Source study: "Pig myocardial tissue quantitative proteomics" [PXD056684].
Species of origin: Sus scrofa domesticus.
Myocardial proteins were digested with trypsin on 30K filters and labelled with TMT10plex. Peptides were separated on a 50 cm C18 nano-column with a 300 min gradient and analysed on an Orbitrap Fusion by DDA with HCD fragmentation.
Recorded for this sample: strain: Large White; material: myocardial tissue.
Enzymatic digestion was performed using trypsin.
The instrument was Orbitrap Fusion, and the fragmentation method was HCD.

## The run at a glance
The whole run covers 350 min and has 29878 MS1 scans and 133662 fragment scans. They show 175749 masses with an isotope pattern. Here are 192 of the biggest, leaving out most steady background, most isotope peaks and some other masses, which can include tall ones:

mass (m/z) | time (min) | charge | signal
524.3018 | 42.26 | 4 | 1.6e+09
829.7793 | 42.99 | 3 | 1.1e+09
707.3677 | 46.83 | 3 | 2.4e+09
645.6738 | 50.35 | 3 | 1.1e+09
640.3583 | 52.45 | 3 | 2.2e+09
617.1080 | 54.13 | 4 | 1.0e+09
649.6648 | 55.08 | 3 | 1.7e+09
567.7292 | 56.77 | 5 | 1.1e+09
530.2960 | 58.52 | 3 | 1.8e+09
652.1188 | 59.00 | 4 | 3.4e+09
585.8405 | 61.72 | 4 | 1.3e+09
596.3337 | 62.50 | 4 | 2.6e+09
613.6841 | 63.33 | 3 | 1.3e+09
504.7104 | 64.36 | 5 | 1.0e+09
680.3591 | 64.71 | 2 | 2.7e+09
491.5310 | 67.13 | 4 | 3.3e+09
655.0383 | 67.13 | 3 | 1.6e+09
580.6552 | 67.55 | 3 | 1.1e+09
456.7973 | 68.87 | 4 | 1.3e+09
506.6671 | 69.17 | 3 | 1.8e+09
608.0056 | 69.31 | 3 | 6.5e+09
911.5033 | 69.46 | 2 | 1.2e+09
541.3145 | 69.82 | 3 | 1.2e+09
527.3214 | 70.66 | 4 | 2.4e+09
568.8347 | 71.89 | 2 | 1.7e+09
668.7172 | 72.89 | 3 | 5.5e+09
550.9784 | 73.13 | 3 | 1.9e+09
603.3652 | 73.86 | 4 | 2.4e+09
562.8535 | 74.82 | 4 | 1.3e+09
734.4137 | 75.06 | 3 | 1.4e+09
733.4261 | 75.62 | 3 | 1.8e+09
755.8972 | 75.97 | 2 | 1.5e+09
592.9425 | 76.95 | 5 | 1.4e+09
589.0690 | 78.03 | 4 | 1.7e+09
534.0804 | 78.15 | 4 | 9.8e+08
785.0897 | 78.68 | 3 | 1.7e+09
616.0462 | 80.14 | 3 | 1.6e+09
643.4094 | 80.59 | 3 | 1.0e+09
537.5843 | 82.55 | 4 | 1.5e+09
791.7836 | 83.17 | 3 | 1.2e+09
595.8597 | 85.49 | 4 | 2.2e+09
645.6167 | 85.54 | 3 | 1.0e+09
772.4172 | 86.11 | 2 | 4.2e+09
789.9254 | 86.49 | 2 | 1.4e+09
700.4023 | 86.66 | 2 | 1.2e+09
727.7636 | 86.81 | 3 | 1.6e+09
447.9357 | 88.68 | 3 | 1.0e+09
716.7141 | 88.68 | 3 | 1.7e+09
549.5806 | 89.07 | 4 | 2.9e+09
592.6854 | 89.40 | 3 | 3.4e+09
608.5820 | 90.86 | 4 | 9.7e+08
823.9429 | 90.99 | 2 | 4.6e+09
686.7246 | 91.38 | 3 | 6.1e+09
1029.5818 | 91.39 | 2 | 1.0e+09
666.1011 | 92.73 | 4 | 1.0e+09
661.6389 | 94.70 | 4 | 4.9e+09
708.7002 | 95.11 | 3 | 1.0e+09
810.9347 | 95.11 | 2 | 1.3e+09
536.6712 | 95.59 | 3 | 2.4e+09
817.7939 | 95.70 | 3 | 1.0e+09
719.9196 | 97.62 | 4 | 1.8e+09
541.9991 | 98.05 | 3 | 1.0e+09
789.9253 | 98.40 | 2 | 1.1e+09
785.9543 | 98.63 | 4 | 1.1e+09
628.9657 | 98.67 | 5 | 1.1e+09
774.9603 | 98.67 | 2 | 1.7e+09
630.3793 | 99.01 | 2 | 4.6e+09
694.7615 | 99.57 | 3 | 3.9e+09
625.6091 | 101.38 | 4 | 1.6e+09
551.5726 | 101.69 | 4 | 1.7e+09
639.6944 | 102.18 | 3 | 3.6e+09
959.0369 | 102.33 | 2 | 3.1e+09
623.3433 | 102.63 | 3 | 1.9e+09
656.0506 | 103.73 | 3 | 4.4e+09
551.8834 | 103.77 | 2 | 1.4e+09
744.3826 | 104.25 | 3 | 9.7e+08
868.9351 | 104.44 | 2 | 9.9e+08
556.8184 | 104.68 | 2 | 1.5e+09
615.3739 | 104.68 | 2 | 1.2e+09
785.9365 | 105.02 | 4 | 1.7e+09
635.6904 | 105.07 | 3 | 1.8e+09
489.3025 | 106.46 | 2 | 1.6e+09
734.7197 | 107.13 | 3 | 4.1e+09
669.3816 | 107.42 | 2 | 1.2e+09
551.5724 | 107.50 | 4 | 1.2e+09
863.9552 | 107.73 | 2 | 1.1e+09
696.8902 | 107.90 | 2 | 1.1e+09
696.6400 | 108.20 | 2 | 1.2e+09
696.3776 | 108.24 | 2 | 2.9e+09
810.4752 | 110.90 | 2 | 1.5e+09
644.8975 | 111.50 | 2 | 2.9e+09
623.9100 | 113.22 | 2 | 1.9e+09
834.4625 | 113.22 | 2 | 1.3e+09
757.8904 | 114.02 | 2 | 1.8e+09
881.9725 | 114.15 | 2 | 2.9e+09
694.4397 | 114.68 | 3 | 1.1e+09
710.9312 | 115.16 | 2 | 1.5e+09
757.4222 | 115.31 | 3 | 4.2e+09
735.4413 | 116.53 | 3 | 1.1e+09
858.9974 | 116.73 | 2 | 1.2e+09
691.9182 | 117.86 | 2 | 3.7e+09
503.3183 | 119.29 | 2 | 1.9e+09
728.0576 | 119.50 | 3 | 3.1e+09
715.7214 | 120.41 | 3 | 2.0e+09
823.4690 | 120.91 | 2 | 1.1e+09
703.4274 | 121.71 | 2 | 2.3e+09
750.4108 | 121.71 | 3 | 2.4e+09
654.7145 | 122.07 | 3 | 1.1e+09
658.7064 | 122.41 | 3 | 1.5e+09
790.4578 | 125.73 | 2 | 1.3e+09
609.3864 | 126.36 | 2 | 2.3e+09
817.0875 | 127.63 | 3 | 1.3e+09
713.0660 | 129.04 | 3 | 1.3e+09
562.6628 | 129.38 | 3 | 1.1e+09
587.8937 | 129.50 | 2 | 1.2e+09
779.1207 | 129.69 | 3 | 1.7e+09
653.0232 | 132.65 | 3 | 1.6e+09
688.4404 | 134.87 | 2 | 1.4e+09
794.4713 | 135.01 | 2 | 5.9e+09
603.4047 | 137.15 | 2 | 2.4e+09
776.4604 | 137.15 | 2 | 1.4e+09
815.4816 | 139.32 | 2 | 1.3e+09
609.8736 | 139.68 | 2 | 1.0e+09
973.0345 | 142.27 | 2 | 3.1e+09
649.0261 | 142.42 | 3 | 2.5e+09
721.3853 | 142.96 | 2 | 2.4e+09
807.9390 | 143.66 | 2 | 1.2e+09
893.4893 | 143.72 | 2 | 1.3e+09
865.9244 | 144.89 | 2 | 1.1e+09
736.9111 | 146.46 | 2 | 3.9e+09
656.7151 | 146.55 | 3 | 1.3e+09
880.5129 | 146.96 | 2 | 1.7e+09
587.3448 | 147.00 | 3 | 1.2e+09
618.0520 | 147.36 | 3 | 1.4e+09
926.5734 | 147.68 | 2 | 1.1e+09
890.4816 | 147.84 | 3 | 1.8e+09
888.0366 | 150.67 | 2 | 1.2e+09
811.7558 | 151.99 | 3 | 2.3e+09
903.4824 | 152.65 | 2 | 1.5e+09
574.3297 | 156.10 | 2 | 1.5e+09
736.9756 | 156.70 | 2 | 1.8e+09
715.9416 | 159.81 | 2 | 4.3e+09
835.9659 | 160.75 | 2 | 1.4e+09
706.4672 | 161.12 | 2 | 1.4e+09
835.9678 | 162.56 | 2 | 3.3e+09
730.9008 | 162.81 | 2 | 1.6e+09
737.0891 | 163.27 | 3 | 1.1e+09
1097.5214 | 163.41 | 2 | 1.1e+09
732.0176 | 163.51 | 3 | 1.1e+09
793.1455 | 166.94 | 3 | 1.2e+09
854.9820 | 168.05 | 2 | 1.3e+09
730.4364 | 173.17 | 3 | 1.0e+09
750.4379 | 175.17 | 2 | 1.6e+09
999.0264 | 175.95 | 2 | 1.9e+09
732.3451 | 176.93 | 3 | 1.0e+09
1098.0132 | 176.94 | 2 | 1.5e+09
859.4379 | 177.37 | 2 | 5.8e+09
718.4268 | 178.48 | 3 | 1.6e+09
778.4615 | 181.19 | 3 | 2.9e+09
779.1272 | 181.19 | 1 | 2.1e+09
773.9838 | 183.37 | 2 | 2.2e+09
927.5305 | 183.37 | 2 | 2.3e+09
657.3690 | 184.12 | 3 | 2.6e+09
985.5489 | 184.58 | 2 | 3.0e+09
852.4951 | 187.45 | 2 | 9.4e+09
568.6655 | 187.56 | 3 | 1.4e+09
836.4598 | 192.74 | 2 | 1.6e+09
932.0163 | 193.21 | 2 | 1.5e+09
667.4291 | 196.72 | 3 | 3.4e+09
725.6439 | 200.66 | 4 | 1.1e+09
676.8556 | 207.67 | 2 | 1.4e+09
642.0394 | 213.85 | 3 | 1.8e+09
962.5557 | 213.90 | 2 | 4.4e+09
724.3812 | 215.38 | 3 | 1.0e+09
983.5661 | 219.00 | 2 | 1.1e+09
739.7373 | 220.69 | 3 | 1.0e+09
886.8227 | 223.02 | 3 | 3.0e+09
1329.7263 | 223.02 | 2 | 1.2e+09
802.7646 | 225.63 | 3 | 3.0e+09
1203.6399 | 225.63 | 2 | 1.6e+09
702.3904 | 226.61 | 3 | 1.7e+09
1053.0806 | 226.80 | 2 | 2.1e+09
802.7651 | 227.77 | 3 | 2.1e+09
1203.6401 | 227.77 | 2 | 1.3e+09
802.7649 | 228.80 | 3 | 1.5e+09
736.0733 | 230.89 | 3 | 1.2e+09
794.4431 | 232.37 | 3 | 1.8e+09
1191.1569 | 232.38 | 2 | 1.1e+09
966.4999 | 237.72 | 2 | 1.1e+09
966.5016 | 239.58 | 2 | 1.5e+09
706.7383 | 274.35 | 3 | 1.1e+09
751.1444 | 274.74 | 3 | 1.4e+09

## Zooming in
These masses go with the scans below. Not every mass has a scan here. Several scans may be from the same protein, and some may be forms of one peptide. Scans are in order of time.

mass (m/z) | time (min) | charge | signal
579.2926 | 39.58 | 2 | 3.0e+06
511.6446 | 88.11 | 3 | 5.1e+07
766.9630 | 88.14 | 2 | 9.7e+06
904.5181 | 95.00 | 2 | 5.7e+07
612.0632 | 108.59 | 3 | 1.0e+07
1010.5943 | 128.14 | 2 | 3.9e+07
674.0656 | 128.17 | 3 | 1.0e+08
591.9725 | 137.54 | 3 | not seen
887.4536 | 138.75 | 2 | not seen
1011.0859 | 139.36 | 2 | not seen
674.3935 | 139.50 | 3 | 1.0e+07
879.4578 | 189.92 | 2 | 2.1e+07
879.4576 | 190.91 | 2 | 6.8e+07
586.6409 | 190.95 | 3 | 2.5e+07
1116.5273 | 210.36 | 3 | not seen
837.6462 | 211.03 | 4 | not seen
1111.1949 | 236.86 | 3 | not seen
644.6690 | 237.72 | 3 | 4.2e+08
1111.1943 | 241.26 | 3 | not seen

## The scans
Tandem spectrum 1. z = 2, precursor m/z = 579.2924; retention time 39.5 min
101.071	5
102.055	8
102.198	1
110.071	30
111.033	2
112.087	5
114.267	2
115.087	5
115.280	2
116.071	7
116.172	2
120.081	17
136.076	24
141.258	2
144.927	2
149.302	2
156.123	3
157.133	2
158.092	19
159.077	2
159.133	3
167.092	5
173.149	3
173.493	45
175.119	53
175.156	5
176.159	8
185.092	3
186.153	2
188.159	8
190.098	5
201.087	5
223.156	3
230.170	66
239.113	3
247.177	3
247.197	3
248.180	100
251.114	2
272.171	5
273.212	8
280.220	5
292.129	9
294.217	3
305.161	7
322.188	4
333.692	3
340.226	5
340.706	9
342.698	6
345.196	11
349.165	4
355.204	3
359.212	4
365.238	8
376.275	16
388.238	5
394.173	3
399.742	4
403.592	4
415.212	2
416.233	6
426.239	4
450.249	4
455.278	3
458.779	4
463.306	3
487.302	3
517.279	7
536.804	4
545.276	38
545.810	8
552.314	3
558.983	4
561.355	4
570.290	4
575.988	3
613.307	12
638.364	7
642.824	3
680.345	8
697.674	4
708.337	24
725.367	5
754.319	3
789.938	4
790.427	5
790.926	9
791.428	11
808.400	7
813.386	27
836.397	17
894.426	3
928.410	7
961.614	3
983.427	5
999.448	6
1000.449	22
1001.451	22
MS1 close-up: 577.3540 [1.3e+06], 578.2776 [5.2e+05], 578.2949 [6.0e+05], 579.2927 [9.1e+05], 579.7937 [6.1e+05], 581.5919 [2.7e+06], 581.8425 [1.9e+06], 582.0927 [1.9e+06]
Identified fragments:
175.119	y_1 +R
322.188	y_2 +F
450.249	y_3 +Q
613.307	y_4 +Y
813.386	y_6 +AE
345.196	b_1 +(+229.16)-D
416.233	b_2 +A
545.276	b_3 +E
708.337	b_4 +Y
836.397	b_5 +Q
158.092	y_1-NH3
305.161	y_2-NH3
388.238	a_2
517.279	a_3
680.345	a_4
808.400	a_5
570.290	p-H2O++
101.071	imm Q
102.055	imm E
112.087	imm R-NH3
120.081	imm F
136.076	imm Y
230.170	cleaved tag
Peptide call: (+229.16)-DAEYQFR
Confidence: near certain, 99%
Protein: Titin (A0A8D1CN76)

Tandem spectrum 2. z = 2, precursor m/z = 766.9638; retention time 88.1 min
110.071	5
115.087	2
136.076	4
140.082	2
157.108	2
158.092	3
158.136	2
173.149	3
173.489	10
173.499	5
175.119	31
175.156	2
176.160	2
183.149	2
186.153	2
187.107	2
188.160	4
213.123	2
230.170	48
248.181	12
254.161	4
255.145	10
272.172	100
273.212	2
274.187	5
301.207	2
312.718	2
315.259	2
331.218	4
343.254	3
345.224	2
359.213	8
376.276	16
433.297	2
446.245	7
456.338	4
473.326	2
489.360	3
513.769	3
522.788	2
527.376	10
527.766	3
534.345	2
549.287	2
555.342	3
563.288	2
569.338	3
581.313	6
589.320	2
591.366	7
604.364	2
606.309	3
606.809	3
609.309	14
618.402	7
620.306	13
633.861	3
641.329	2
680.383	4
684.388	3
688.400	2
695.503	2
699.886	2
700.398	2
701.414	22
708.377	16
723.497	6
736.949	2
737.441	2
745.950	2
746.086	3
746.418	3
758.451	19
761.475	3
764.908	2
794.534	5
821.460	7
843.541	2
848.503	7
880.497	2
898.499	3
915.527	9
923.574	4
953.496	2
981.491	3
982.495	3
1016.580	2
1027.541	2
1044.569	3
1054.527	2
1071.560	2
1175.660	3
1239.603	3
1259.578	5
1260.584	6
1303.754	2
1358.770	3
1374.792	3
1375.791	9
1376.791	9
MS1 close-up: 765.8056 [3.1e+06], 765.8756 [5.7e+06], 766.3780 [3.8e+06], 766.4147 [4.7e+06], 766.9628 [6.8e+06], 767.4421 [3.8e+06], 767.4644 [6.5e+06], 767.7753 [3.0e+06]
Identified fragments:
376.276	y_1 +K(+229.16)
489.360	y_2 +I
618.402	y_3 +E
880.497	y_5 +FD
915.527	b_6
1044.569	b_7 +E
522.788	b_7++
898.499	b_6-NH3
1027.541	b_7-NH3
758.451	p-NH3++
230.170	cleaved tag
Peptide call: (+229.16)-GPIRFDEIK(+229.16)
Confidence: very likely, 90%
Protein: Titin (A0A8D1CN76)
Probably co-isolated: (+229.16)-ESYVLC(+57.02)YDPR [z=2] - y_1 175.119, y_2 272.172, b_2 446.245, b_3 609.309, b_4 708.377, b_5 821.460, b_6 981.491, b_8 1259.578

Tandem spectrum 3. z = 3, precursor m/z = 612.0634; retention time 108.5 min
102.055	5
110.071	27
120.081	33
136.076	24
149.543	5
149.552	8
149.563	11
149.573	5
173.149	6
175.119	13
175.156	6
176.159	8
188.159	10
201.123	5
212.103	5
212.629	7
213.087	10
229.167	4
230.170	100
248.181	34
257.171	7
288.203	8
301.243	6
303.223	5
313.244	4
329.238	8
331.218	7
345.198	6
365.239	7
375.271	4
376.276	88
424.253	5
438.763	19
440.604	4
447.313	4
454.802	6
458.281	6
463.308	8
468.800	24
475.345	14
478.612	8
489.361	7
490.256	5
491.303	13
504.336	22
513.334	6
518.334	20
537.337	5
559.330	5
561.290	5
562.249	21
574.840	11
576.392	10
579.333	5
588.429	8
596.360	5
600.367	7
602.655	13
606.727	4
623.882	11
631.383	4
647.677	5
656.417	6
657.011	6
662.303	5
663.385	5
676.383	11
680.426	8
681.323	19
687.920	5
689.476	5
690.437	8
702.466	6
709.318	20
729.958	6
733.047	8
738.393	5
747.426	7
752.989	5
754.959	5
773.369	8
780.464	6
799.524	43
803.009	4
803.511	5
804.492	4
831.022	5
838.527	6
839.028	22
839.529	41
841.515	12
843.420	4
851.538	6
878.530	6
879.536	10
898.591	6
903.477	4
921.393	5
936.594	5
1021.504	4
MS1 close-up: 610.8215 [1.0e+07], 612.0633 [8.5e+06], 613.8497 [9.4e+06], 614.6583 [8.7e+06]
Identified fragments:
376.276	y_1 +K(+229.16)
475.345	y_2 +V
588.429	y_3 +L
702.466	y_4 +N
799.524	y_5 +P
898.591	y_6 +V
331.218	b_1 +(+229.16)-T
579.333	b_3 +TF
936.594	b_4 +K(+229.16)
468.800	b_4++
518.334	b_5++ +V
623.882	b_7++ +PN
680.426	b_8++ +L
729.958	b_9++ +V
303.223	a_1
424.253	int(VPNL)
120.081	imm F
230.170	cleaved tag
Peptide call: (+229.16)-TTFK(+229.16)VPNLVK(+229.16)
Confidence: near certain, 99%
Protein: Titin (A0A8D1CN76)

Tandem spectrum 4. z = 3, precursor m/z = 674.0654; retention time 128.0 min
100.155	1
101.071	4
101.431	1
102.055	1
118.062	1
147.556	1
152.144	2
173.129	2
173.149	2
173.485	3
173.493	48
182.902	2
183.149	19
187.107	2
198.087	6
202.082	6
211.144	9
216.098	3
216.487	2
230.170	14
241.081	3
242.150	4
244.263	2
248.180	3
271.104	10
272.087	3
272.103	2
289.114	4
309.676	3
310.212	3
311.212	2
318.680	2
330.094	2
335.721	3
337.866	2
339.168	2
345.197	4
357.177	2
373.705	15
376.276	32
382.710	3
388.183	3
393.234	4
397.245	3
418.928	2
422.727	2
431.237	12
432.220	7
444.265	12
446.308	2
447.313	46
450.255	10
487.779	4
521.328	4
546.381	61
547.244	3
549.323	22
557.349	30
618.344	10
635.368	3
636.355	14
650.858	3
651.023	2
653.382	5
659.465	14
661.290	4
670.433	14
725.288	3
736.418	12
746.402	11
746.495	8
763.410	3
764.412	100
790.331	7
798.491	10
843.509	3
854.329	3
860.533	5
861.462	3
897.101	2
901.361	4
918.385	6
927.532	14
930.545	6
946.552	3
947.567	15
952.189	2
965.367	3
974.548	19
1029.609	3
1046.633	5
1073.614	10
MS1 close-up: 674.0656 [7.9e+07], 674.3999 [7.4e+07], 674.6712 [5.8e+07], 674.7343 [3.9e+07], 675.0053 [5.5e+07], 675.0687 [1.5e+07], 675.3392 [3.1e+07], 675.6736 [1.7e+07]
Identified fragments:
376.276	y_1 +K(+229.16)
447.313	y_2 +A
546.381	y_3 +V
659.465	y_4 +I
746.495	y_5 +S
860.533	y_6 +N
947.567	y_7 +S
1046.633	y_8 +V
393.234	b_1 +(+229.16)-Y
450.255	b_2 +G
549.323	b_3 +V
636.355	b_4 +S
764.412	b_5 +Q
861.462	b_6 +P
974.548	b_7 +L
1073.614	b_8 +V
843.509	y_6-NH3
930.545	y_7-NH3
1029.609	y_8-NH3
618.344	b_4-H2O
746.402	b_5-H2O
521.328	a_3
736.418	a_5
946.552	a_7
183.149	int(PL-CO)
187.107	int(VS)
198.087	int(SQ-H2O)
202.082	int(SN)
211.144	int(PL)
216.098	int(SQ)
271.104	int(SNS-H2O)
289.114	int(SNS)
310.212	int(PLV)
388.183	int(VSNS)
397.245	int(PLVS)
101.071	imm Q
230.170	cleaved tag
Peptide call: (+229.16)-YGVSQPLVSNSIVAK(+229.16)
Confidence: near certain, 99%
Protein: Titin (A0A8D1CN76)
Probably co-isolated: (+229.16)-DVILQELQENDSSM(+15.99)R [z=3] - b_2 444.265, b_3 557.349, b_4 670.433, y_6 725.288, b_5 798.491, y_7 854.329, b_6 927.532

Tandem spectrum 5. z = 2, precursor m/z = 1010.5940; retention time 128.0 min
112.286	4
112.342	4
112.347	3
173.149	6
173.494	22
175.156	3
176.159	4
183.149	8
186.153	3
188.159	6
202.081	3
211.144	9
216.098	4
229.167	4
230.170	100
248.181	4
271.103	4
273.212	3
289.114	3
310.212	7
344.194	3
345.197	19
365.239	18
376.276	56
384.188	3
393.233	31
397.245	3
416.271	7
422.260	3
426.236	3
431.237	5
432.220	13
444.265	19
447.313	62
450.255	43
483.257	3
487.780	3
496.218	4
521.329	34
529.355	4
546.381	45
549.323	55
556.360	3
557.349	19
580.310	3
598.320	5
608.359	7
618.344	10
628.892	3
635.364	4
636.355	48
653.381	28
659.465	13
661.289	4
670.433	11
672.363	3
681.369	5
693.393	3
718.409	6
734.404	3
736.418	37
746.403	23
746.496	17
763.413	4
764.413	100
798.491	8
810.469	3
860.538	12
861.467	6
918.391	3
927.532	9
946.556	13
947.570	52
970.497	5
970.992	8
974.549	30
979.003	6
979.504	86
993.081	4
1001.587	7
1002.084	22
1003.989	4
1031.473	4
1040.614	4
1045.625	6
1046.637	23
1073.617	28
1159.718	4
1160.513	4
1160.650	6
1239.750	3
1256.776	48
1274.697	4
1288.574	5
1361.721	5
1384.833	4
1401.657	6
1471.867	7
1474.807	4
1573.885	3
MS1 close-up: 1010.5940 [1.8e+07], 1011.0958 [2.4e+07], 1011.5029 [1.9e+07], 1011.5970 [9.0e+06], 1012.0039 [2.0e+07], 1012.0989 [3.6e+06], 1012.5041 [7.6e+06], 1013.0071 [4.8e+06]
The same neutral mass as scan 4, at another charge and at about the same time. The peaks in common include that scan's y_1, y_2, y_3, y_4, y_5, y_6, y_7 and y_8.
Identified fragments:
376.276	y_1 +K(+229.16)
447.313	y_2 +A
546.381	y_3 +V
659.465	y_4 +I
746.496	y_5 +S
860.538	y_6 +N
947.570	y_7 +S
1046.637	y_8 +V
1159.718	y_9 +L
1256.776	y_10 +P
628.892	y_10++
1384.833	y_11 +Q
1471.867	y_12 +S
393.233	b_1 +(+229.16)-Y
450.255	b_2 +G
549.323	b_3 +V
636.355	b_4 +S
764.413	b_5 +Q
861.467	b_6 +P
974.549	b_7 +L
1073.617	b_8 +V
1160.650	b_9 +S
1274.697	b_10 +N
1361.721	b_11 +S
1474.807	b_12 +I
1573.885	b_13 +V
529.355	y_3-NH3
1239.750	y_10-NH3
618.344	b_4-H2O
746.403	b_5-H2O
365.239	a_1
422.260	a_2
521.329	a_3
608.359	a_4
736.418	a_5
946.556	a_7
1045.625	a_8
1001.587	p-H2O++
1002.084	p-NH3++
183.149	int(PL-CO)
202.081	int(SN)
211.144	int(PL)
216.098	int(SQ)
271.103	int(SNS-H2O)
289.114	int(SNS)
310.212	int(PLV)
397.245	int(PLVS)
426.236	int(SQPL)
598.320	int(PLVSNS)
230.170	cleaved tag
Peptide call: (+229.16)-YGVSQPLVSNSIVAK(+229.16)
Confidence: near certain, 99%
Protein: Titin (A0A8D1CN76)
Probably co-isolated: (+229.16)-DVILQELQENDSSM(+15.99)R [z=2] - b_2 444.265, y_4 496.218, b_3 557.349, b_4 670.433, b_5 798.491, b_6 927.532, b_7 1040.614

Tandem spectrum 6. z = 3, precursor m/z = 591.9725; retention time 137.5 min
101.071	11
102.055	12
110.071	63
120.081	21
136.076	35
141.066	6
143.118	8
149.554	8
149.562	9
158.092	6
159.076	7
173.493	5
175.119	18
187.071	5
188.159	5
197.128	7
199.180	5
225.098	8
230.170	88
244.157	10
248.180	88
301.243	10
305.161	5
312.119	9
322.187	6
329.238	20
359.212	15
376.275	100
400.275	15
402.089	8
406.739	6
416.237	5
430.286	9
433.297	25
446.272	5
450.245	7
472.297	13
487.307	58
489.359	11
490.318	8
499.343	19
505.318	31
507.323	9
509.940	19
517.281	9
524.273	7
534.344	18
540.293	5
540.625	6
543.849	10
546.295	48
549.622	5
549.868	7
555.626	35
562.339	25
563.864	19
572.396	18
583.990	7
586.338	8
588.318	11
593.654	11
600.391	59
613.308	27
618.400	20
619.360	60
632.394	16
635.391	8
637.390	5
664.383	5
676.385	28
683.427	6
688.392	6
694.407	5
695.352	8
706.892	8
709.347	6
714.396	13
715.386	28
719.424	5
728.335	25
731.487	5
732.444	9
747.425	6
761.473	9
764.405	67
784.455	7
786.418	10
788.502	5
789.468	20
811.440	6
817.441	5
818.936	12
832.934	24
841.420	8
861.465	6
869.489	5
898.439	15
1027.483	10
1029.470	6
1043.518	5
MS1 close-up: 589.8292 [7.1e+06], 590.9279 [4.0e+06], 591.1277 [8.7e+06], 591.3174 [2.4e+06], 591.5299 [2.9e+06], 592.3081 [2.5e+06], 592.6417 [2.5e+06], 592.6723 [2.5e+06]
Identified fragments:
175.119	y_1 +R
322.187	y_2 +F
450.245	y_3 +Q
613.308	y_4 +Y
728.335	y_5 +D
841.420	y_6 +L
898.439	y_7 +G
1027.483	y_8 +E
329.238	b_1 +(+229.16)-V
430.286	b_2 +T
487.307	b_3 +G
600.391	b_4 +L
747.425	b_5 +M(+15.99)
158.092	y_1-NH3
305.161	y_2-NH3
683.427	b_5-CH4SO
869.489	b_7-CH4SO
301.243	a_1
572.396	a_4
101.071	imm Q
102.055	imm E
120.081	imm F
136.076	imm Y
230.170	cleaved tag
Peptide call: (+229.16)-VTGLM(+15.99)EGLDYQFR
Confidence: near certain, 99%
Protein: Titin (A0A8D1CN76)

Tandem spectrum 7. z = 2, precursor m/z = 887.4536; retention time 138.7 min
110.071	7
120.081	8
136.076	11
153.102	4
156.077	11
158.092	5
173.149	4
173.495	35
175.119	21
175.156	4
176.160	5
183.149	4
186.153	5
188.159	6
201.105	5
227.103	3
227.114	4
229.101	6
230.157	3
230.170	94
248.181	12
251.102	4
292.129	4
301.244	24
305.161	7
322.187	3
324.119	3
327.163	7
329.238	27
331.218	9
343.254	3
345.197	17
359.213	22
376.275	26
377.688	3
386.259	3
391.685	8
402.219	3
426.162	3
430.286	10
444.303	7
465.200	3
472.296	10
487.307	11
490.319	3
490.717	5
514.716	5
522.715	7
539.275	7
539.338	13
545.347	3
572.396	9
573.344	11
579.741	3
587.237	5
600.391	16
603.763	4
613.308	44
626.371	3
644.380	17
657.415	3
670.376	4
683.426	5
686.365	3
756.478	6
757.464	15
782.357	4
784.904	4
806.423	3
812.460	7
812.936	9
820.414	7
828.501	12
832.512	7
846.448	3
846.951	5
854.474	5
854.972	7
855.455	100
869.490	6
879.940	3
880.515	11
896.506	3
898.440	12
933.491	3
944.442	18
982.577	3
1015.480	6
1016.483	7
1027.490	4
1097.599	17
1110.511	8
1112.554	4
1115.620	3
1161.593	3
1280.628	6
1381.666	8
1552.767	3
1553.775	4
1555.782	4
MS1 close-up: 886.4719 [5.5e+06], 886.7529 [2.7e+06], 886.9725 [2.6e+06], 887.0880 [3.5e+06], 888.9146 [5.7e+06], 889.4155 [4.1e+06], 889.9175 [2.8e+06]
The same neutral mass as scan 6, in a different charge state. The peaks in common include scan 6's b_2, b_3, b_4, y_1, y_2, y_4, y_7 and y_8.
Identified fragments:
175.119	y_1 +R
322.187	y_2 +F
613.308	y_4 +YQ
898.440	y_7 +GLD
1027.490	y_8 +E
329.238	b_1 +(+229.16)-V
430.286	b_2 +T
487.307	b_3 +G
600.391	b_4 +L
933.491	b_7 +M(+15.99)EG
1161.593	b_9 +LD
158.092	y_1-NH3
305.161	y_2-NH3
1280.628	y_11-CH4SO
1381.666	y_12-CH4SO
683.426	b_5-CH4SO
869.490	b_7-CH4SO
982.577	b_8-CH4SO
1097.599	b_9-CH4SO
301.244	a_1
572.396	a_4
855.455	p-CH4SO++
120.081	imm F
136.076	imm Y
230.170	cleaved tag
Peptide call: (+229.16)-VTGLM(+15.99)EGLDYQFR
Confidence: near certain, 99%
Protein: Titin (A0A8D1CN76)

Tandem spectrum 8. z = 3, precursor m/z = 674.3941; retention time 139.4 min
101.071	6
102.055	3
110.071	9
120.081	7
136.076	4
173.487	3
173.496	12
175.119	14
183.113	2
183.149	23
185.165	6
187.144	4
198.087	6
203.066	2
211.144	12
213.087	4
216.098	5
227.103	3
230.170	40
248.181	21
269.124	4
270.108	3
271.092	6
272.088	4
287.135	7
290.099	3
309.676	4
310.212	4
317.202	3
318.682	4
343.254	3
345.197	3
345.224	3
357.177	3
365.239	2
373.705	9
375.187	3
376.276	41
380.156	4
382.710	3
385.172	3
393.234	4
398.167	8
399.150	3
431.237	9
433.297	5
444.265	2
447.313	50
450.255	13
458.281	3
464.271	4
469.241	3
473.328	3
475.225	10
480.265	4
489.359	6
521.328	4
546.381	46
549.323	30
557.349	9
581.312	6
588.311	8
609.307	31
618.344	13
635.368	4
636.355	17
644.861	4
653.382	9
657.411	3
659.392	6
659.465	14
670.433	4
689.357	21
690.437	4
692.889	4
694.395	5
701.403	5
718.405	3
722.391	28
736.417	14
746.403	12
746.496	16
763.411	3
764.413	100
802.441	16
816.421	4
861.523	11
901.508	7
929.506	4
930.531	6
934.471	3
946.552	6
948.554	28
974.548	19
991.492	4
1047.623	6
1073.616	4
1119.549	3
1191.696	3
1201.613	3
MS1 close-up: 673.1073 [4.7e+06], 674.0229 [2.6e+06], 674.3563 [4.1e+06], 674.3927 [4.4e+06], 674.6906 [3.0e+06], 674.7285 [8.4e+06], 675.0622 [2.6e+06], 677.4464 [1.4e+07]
Compared with scan 4, the neutral mass is about 0.99 Da heavier. Recurring here: that scan's b_5, b_7, b_8, y_1, y_2, y_3, y_4 and y_5. Moved by the same mass: scan 4's y_6 to 861.523, y_7 to 948.554, y_8 to 1047.623.
Identified fragments:
376.276	y_1 +K(+229.16)
447.313	y_2 +A
546.381	y_3 +V
659.465	y_4 +I
746.496	y_5 +S
861.523	y_6 +N(+0.98)
948.554	y_7 +S
1047.623	y_8 +V
393.234	b_1 +(+229.16)-Y
450.255	b_2 +G
549.323	b_3 +V
636.355	b_4 +S
764.413	b_5 +Q
974.548	b_7 +PL
1073.616	b_8 +V
618.344	b_4-H2O
746.403	b_5-H2O
365.239	a_1
521.328	a_3
736.417	a_5
946.552	a_7
183.149	int(PL-CO)
198.087	int(SQ-H2O)
203.066	int(SN(+0.98))
211.144	int(PL)
216.098	int(SQ)
272.088	int(SN(+0.98)S-H2O)
290.099	int(SN(+0.98)S)
310.212	int(PLV)
101.071	imm Q
136.076	imm Y
230.170	cleaved tag
Peptide call: (+229.16)-YGVSQPLVSN(+0.98)SIVAK(+229.16)
Confidence: near certain, 99%
Protein: Titin (A0A8D1CN76)

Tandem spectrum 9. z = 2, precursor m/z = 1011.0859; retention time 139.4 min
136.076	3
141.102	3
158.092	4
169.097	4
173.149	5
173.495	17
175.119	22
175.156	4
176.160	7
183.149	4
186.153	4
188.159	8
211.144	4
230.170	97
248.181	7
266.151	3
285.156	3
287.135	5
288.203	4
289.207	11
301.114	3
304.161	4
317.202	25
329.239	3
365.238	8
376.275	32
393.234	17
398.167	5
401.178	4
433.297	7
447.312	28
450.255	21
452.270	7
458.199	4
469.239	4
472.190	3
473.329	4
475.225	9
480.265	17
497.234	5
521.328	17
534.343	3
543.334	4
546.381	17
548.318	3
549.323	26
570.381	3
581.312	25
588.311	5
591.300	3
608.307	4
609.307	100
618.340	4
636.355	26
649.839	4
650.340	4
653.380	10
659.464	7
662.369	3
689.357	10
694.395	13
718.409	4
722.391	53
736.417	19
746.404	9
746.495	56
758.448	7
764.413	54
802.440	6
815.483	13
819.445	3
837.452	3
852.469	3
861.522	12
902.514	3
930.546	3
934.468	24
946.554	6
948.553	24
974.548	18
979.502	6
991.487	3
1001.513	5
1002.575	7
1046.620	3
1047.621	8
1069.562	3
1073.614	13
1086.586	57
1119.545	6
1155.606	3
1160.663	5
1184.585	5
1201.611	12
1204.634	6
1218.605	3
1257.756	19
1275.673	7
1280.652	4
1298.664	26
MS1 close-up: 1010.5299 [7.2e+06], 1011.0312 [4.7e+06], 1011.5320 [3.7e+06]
Same neutral mass as scan 8, in a different charge state and at about the same time. The peaks in common include that scan's y_1, y_2, y_3, y_4, y_5, y_6, y_7 and y_8.
Identified fragments:
376.275	y_1 +K(+229.16)
447.312	y_2 +A
546.381	y_3 +V
659.464	y_4 +I
746.495	y_5 +S
861.522	y_6 +N(+0.98)
948.553	y_7 +S
1047.621	y_8 +V
1257.756	y_10 +PL
393.234	b_1 +(+229.16)-Y
450.255	b_2 +G
549.323	b_3 +V
636.355	b_4 +S
764.413	b_5 +Q
974.548	b_7 +PL
1073.614	b_8 +V
1275.673	b_10 +SN(+0.98)
930.546	y_7-H2O
618.340	b_4-H2O
746.404	b_5-H2O
365.238	a_1
521.328	a_3
736.417	a_5
946.554	a_7
1002.575	p-NH3++
136.076	imm Y
230.170	cleaved tag
Peptide call: (+229.16)-YGVSQPLVSN(+0.98)SIVAK(+229.16)
Confidence: near certain, 99%
Protein: Titin (A0A8D1CN76)

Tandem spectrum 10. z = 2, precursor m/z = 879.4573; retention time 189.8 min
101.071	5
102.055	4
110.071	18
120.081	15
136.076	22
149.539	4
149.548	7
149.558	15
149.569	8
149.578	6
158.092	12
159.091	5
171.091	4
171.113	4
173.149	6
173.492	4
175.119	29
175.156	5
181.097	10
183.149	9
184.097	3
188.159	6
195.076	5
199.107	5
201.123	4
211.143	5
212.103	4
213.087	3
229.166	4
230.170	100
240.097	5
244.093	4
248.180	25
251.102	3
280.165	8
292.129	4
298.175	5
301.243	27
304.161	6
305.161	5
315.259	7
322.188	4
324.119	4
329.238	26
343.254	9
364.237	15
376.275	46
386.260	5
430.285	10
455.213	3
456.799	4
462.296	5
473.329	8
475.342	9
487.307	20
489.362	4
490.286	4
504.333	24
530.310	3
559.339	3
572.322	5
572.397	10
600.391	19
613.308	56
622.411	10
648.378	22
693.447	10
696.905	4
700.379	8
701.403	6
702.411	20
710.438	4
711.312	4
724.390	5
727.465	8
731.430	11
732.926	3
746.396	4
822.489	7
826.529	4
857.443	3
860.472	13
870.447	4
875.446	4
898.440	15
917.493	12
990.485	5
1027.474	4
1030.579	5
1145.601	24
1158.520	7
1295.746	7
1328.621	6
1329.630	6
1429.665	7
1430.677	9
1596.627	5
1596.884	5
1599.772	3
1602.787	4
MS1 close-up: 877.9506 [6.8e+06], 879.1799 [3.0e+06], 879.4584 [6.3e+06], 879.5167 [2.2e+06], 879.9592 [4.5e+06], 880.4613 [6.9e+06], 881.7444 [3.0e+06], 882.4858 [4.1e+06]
Compared with scan 7, the neutral mass is about 15.99 Da lighter. Shared peaks include that scan's b_2, b_3, b_4, y_1, y_2, y_4, y_7 and y_8. Shifted by that mass: that scan's b_7 to 917.493, b_9 to 1145.601.
Identified fragments:
175.119	y_1 +R
322.188	y_2 +F
613.308	y_4 +YQ
898.440	y_7 +GLD
1027.474	y_8 +E
1158.520	y_9 +M
1328.621	y_11 +GL
1429.665	y_12 +T
329.238	b_1 +(+229.16)-V
430.285	b_2 +T
487.307	b_3 +G
600.391	b_4 +L
731.430	b_5 +M
860.472	b_6 +E
917.493	b_7 +G
1030.579	b_8 +L
1145.601	b_9 +D
158.092	y_1-NH3
305.161	y_2-NH3
711.312	y_5-NH3
301.243	a_1
572.397	a_4
870.447	p-H2O++
101.071	imm Q
102.055	imm E
120.081	imm F
136.076	imm Y
230.170	cleaved tag
1329.630	y_11 M+1
1430.677	y_12 M+1
Peptide call: (+229.16)-VTGLMEGLDYQFR
Confidence: near certain, 99%
Protein: Titin (A0A8D1CN76)

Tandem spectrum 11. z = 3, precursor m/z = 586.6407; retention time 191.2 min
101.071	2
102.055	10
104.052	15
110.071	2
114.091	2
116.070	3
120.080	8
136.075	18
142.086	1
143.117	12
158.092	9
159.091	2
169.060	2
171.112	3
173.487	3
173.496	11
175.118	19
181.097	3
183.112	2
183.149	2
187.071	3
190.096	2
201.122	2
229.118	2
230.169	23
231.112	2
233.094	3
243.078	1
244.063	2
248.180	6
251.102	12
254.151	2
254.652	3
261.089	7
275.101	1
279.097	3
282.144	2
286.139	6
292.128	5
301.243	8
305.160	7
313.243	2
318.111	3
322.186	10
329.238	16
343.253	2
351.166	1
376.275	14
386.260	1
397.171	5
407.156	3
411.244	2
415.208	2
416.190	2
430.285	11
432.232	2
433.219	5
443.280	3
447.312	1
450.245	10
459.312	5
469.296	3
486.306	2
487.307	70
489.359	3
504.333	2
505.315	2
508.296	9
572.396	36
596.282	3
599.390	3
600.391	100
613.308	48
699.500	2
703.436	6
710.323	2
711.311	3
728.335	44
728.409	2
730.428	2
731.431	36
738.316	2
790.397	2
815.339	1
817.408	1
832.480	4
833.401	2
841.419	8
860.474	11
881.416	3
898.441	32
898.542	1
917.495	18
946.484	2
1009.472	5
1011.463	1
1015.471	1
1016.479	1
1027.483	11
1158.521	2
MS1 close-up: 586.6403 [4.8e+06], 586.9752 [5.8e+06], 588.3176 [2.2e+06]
Same neutral mass as scan 10, at another charge. The peaks in common include that scan's b_6, b_7, y_1, y_2, y_4, y_7, y_8 and y_9.
Identified fragments:
175.118	y_1 +R
322.186	y_2 +F
450.245	y_3 +Q
613.308	y_4 +Y
728.335	y_5 +D
841.419	y_6 +L
898.441	y_7 +G
1027.483	y_8 +E
1158.521	y_9 +M
329.238	b_1 +(+229.16)-V
430.285	b_2 +T
487.307	b_3 +G
600.391	b_4 +L
731.431	b_5 +M
860.474	b_6 +E
917.495	b_7 +G
158.092	y_1-NH3
305.160	y_2-NH3
432.232	y_3-H2O
433.219	y_3-NH3
596.282	y_4-NH3
710.323	y_5-H2O
711.311	y_5-NH3
881.416	y_7-NH3
1009.472	y_8-H2O
469.296	b_3-H2O
301.243	a_1
459.312	a_3
572.396	a_4
703.436	a_5
832.480	a_6
143.117	int(GL-CO)
169.060	int(EG-H2O)
171.112	int(GL)
187.071	int(EG)
201.122	int(LD-CO)
229.118	int(LD)
233.094	int(ME-CO)
243.078	int(ME-H2O)
251.102	int(DY-CO)
261.089	int(ME)
279.097	int(DY)
286.139	int(GLD)
292.128	int(YQ)
318.111	int(MEG)
407.156	int(DYQ)
101.071	imm Q
102.055	imm E
104.052	imm M
120.080	imm F
136.075	imm Y
230.169	cleaved tag
Peptide call: (+229.16)-VTGLMEGLDYQFR
Confidence: near certain, 99%
Protein: Titin (A0A8D1CN76)

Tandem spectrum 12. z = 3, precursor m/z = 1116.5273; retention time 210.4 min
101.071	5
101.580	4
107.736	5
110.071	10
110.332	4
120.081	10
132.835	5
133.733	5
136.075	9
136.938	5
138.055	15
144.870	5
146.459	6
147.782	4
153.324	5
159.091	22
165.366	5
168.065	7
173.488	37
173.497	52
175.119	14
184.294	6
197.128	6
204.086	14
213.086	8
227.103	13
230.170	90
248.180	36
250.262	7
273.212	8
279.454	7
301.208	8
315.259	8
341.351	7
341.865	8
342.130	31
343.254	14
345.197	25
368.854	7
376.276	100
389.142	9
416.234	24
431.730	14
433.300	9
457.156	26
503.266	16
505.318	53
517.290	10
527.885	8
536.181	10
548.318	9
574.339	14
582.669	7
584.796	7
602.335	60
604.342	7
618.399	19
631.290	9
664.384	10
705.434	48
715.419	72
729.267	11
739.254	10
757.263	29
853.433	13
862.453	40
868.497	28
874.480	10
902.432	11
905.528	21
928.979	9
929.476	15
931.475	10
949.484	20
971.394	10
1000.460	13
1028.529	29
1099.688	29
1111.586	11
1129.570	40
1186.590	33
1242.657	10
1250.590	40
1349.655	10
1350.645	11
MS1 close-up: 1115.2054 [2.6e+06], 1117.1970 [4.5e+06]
Identified fragments:
376.276	y_1 +K(+229.16)
505.318	y_2 +E
618.399	y_3 +I
705.434	y_4 +S
868.497	y_5 +Y
1028.529	y_6 +C(+57.02)
1129.570	y_7 +T
1242.657	y_8 +I
301.208	b_1 +(+229.16)-A
416.234	b_2 +D
503.266	b_3 +S
602.335	b_4 +V
715.419	b_5 +I
862.453	b_6 +M(+15.99)
949.484	b_7 +S
1250.590	b_9 +WD
1349.655	b_10 +V
931.475	b_7-H2O
1186.590	b_9-CH4SO
273.212	a_1
574.339	a_4
197.128	int(VP)
227.103	int(PE)
342.130	int(PED)
389.142	int(SWD)
457.156	int(PEDD)
536.181	int(M(+15.99)SWD)
136.075	imm Y
159.091	imm W
230.170	cleaved tag
Peptide call: (+229.16)-ADSVIM(+15.99)SWDVPEDDGGGEITC(+57.02)YSIEK(+229.16)
Confidence: near certain, 99%
Protein: Titin (A0A8D1CN76)

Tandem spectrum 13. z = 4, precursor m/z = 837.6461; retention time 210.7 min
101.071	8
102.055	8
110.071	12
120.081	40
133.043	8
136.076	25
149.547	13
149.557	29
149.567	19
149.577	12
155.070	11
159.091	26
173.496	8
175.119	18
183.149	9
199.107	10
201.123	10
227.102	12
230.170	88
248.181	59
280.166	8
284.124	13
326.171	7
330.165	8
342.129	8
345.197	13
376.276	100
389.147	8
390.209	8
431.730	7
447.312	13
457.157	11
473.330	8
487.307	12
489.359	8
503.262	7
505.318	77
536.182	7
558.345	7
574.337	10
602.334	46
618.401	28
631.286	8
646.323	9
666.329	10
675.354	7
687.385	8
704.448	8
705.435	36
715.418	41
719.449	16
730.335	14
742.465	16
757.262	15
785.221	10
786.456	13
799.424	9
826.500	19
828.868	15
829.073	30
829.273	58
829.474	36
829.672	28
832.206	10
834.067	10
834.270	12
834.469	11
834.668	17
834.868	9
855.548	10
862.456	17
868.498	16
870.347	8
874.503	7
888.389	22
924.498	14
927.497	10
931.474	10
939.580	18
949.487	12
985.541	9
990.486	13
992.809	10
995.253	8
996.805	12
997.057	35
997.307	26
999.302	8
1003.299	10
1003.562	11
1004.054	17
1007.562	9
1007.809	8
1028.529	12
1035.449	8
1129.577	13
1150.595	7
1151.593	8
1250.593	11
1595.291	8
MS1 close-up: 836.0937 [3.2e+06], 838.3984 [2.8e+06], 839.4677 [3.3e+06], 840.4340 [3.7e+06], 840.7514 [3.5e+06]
Same neutral mass as scan 12, at another charge and at about the same time. Shared peaks include that scan's b_9, y_1, y_2, y_3, y_4, y_5, y_6 and y_7.
Identified fragments:
376.276	y_1 +K(+229.16)
505.318	y_2 +E
618.401	y_3 +I
705.435	y_4 +S
868.498	y_5 +Y
1028.529	y_6 +C(+57.02)
1129.577	y_7 +T
503.262	b_3 +(+229.16)-ADS
602.334	b_4 +V
715.418	b_5 +I
862.456	b_6 +M(+15.99)
949.487	b_7 +S
1250.593	b_9 +WD
487.307	y_2-H2O
931.474	b_7-H2O
574.337	a_4
326.171	int(VPE)
330.165	int(SIE)
342.129	int(PED)
389.147	int(SWD)
457.157	int(PEDD)
536.182	int(M(+15.99)SWD)
102.055	imm E
133.043	imm C(cam)
136.076	imm Y
159.091	imm W
230.170	cleaved tag
Peptide call: (+229.16)-ADSVIM(+15.99)SWDVPEDDGGGEITC(+57.02)YSIEK(+229.16)
Confidence: near certain, 98%
Protein: Titin (A0A8D1CN76)

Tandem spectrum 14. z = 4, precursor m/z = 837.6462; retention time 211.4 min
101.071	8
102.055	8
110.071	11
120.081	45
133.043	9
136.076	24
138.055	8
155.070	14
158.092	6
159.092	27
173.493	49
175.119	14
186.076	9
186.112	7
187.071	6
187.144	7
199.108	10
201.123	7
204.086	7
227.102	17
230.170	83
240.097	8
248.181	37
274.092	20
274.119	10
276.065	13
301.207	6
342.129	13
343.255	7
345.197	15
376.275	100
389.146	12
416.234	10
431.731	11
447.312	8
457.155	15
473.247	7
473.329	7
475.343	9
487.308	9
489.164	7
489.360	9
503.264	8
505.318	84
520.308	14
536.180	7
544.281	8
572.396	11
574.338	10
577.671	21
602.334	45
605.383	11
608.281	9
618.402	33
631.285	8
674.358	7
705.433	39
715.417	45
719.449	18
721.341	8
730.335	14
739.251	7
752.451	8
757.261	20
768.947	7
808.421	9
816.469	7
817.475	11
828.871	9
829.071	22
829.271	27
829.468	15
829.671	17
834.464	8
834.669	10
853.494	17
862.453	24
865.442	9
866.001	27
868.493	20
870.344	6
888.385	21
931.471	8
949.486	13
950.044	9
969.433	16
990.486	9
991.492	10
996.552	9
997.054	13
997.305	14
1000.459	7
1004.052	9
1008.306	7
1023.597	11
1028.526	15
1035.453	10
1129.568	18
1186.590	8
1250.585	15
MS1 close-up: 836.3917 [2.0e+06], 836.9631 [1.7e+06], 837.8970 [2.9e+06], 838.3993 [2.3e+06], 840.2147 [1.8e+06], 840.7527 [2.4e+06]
The same precursor as scan 13. Shared peaks include scan 13's b_9, y_1, y_2, y_3, y_4, y_5, y_6 and y_7.
Identified fragments:
376.275	y_1 +K(+229.16)
505.318	y_2 +E
618.402	y_3 +I
705.433	y_4 +S
868.493	y_5 +Y
1028.526	y_6 +C(+57.02)
1129.568	y_7 +T
301.207	b_1 +(+229.16)-A
416.234	b_2 +D
503.264	b_3 +S
602.334	b_4 +V
715.417	b_5 +I
862.453	b_6 +M(+15.99)
949.486	b_7 +S
1250.585	b_9 +WD
487.308	y_2-H2O
931.471	b_7-H2O
1186.590	b_9-CH4SO
574.338	a_4
834.464	a_6
342.129	int(PED)
389.146	int(SWD)
457.155	int(PEDD)
536.180	int(M(+15.99)SWD)
102.055	imm E
133.043	imm C(cam)
136.076	imm Y
159.092	imm W
230.170	cleaved tag
Peptide call: (+229.16)-ADSVIM(+15.99)SWDVPEDDGGGEITC(+57.02)YSIEK(+229.16)
Confidence: near certain, 99%
Protein: Titin (A0A8D1CN76)

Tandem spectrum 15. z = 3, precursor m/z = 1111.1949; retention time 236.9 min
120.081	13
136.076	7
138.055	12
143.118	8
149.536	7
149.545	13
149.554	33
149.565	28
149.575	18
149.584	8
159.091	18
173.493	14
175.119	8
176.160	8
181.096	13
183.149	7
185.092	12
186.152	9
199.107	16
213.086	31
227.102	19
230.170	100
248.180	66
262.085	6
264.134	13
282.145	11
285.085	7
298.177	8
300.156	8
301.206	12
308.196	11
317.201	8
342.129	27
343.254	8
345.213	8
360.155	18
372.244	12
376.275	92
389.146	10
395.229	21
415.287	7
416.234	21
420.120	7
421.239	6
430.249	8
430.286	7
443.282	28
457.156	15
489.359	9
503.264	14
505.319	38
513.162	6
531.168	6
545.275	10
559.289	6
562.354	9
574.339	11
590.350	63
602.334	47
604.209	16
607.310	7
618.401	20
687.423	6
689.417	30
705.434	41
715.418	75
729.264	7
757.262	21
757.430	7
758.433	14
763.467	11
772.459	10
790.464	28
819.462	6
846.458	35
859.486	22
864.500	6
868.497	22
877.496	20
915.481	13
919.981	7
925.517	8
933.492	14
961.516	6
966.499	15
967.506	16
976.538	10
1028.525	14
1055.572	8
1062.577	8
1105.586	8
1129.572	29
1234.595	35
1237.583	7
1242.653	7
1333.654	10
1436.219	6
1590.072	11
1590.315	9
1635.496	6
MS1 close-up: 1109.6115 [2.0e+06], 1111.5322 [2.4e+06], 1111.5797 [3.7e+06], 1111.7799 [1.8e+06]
Against scan 13, the neutral mass is about 15.99 Da lighter. The peaks in common include that scan's b_5, y_1, y_2, y_3, y_4, y_5, y_6 and y_7. Moved by the same mass: scan 13's b_6 to 846.458, b_7 to 933.492, b_9 to 1234.595.
Identified fragments:
376.275	y_1 +K(+229.16)
505.319	y_2 +E
618.401	y_3 +I
705.434	y_4 +S
868.497	y_5 +Y
1028.525	y_6 +C(+57.02)
1129.572	y_7 +T
1242.653	y_8 +I
301.206	b_1 +(+229.16)-A
416.234	b_2 +D
503.264	b_3 +S
602.334	b_4 +V
715.418	b_5 +I
846.458	b_6 +M
933.492	b_7 +S
1234.595	b_9 +WD
1333.654	b_10 +V
687.423	y_4-H2O
915.481	b_7-H2O
574.339	a_4
282.145	int(GEI-H2O)
300.156	int(GEI)
342.129	int(PED)
389.146	int(SWD)
457.156	int(PEDD)
136.076	imm Y
159.091	imm W
230.170	cleaved tag
Peptide call: (+229.16)-ADSVIMSWDVPEDDGGGEITC(+57.02)YSIEK(+229.16)
Confidence: near certain, 99%
Protein: Titin (A0A8D1CN76)

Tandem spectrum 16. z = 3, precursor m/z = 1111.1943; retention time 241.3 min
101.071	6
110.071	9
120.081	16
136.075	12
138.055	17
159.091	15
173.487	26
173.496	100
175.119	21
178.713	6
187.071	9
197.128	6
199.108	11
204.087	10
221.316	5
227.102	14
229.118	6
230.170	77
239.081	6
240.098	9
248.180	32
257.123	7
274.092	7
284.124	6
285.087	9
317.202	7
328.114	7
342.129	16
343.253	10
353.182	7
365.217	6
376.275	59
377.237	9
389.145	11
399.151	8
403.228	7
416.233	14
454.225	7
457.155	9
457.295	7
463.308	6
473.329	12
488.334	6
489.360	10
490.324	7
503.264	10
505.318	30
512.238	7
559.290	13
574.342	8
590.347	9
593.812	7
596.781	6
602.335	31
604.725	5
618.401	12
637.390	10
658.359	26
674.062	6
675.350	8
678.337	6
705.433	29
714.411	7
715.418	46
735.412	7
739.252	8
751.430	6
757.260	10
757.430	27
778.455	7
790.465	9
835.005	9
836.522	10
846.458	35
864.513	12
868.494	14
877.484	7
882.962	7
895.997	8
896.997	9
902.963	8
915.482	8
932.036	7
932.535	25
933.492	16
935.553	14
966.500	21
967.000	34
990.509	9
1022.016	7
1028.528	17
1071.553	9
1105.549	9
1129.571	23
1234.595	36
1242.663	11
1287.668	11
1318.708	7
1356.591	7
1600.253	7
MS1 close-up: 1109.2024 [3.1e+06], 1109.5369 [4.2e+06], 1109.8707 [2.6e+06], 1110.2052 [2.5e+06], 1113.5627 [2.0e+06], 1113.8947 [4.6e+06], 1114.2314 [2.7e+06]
The same precursor as scan 15, but 4 min later. Recurring here: that scan's y_1, y_2, y_3, y_4, y_5, y_6, y_7 and y_8.
Identified fragments:
376.275	y_1 +K(+229.16)
505.318	y_2 +E
618.401	y_3 +I
705.433	y_4 +S
868.494	y_5 +Y
1028.528	y_6 +C(+57.02)
1129.571	y_7 +T
1242.663	y_8 +I
416.233	b_2 +(+229.16)-AD
503.264	b_3 +S
602.335	b_4 +V
715.418	b_5 +I
846.458	b_6 +M
933.492	b_7 +S
1234.595	b_9 +WD
915.482	b_7-H2O
574.342	a_4
342.129	int(PED)
389.145	int(SWD)
457.155	int(PEDD)
136.075	imm Y
159.091	imm W
230.170	cleaved tag
Peptide call: (+229.16)-ADSVIMSWDVPEDDGGGEITC(+57.02)YSIEK(+229.16)
Confidence: near certain, 99%
Protein: Titin (A0A8D1CN76)

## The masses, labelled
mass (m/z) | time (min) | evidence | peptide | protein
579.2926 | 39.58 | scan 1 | (+229.16)-DAEYQFR | Titin (A0A8D1CN76)
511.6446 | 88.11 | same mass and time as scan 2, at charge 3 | (+229.16)-GPIRFDEIK(+229.16) | Titin (A0A8D1CN76)
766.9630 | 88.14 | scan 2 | (+229.16)-GPIRFDEIK(+229.16) | Titin (A0A8D1CN76)
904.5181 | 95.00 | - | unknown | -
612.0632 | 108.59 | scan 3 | (+229.16)-TTFK(+229.16)VPNLVK(+229.16) | Titin (A0A8D1CN76)
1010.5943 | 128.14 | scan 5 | (+229.16)-YGVSQPLVSNSIVAK(+229.16) | Titin (A0A8D1CN76)
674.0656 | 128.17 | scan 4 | (+229.16)-YGVSQPLVSNSIVAK(+229.16) | Titin (A0A8D1CN76)
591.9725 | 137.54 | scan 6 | (+229.16)-VTGLM(+15.99)EGLDYQFR | Titin (A0A8D1CN76)
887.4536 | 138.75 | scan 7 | (+229.16)-VTGLM(+15.99)EGLDYQFR | Titin (A0A8D1CN76)
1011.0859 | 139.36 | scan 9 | (+229.16)-YGVSQPLVSN(+0.98)SIVAK(+229.16) | Titin (A0A8D1CN76)
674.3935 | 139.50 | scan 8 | (+229.16)-YGVSQPLVSN(+0.98)SIVAK(+229.16) | Titin (A0A8D1CN76)
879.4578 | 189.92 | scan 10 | (+229.16)-VTGLMEGLDYQFR | Titin (A0A8D1CN76)
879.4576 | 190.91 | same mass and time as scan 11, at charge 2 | (+229.16)-VTGLMEGLDYQFR | Titin (A0A8D1CN76)
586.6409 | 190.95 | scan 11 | (+229.16)-VTGLMEGLDYQFR | Titin (A0A8D1CN76)
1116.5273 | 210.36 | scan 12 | (+229.16)-ADSVIM(+15.99)SWDVPEDDGGGEITC(+57.02)YSIEK(+229.16) | Titin (A0A8D1CN76)
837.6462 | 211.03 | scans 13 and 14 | (+229.16)-ADSVIM(+15.99)SWDVPEDDGGGEITC(+57.02)YSIEK(+229.16) | Titin (A0A8D1CN76)
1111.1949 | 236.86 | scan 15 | (+229.16)-ADSVIMSWDVPEDDGGGEITC(+57.02)YSIEK(+229.16) | Titin (A0A8D1CN76)
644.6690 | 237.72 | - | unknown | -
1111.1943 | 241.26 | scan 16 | (+229.16)-ADSVIMSWDVPEDDGGGEITC(+57.02)YSIEK(+229.16) | Titin (A0A8D1CN76)

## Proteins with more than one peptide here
- Scans 1, 2, 3, 4, 5, 6, 7, 8, 9, 10, 11, 12, 13, 14, 15 and 16: 6 peptides of Titin (A0A8D1CN76). These scans cover residues 21259-21293, 21311-21327, 21334-21348 and 21415-21427 of its 27023 residues.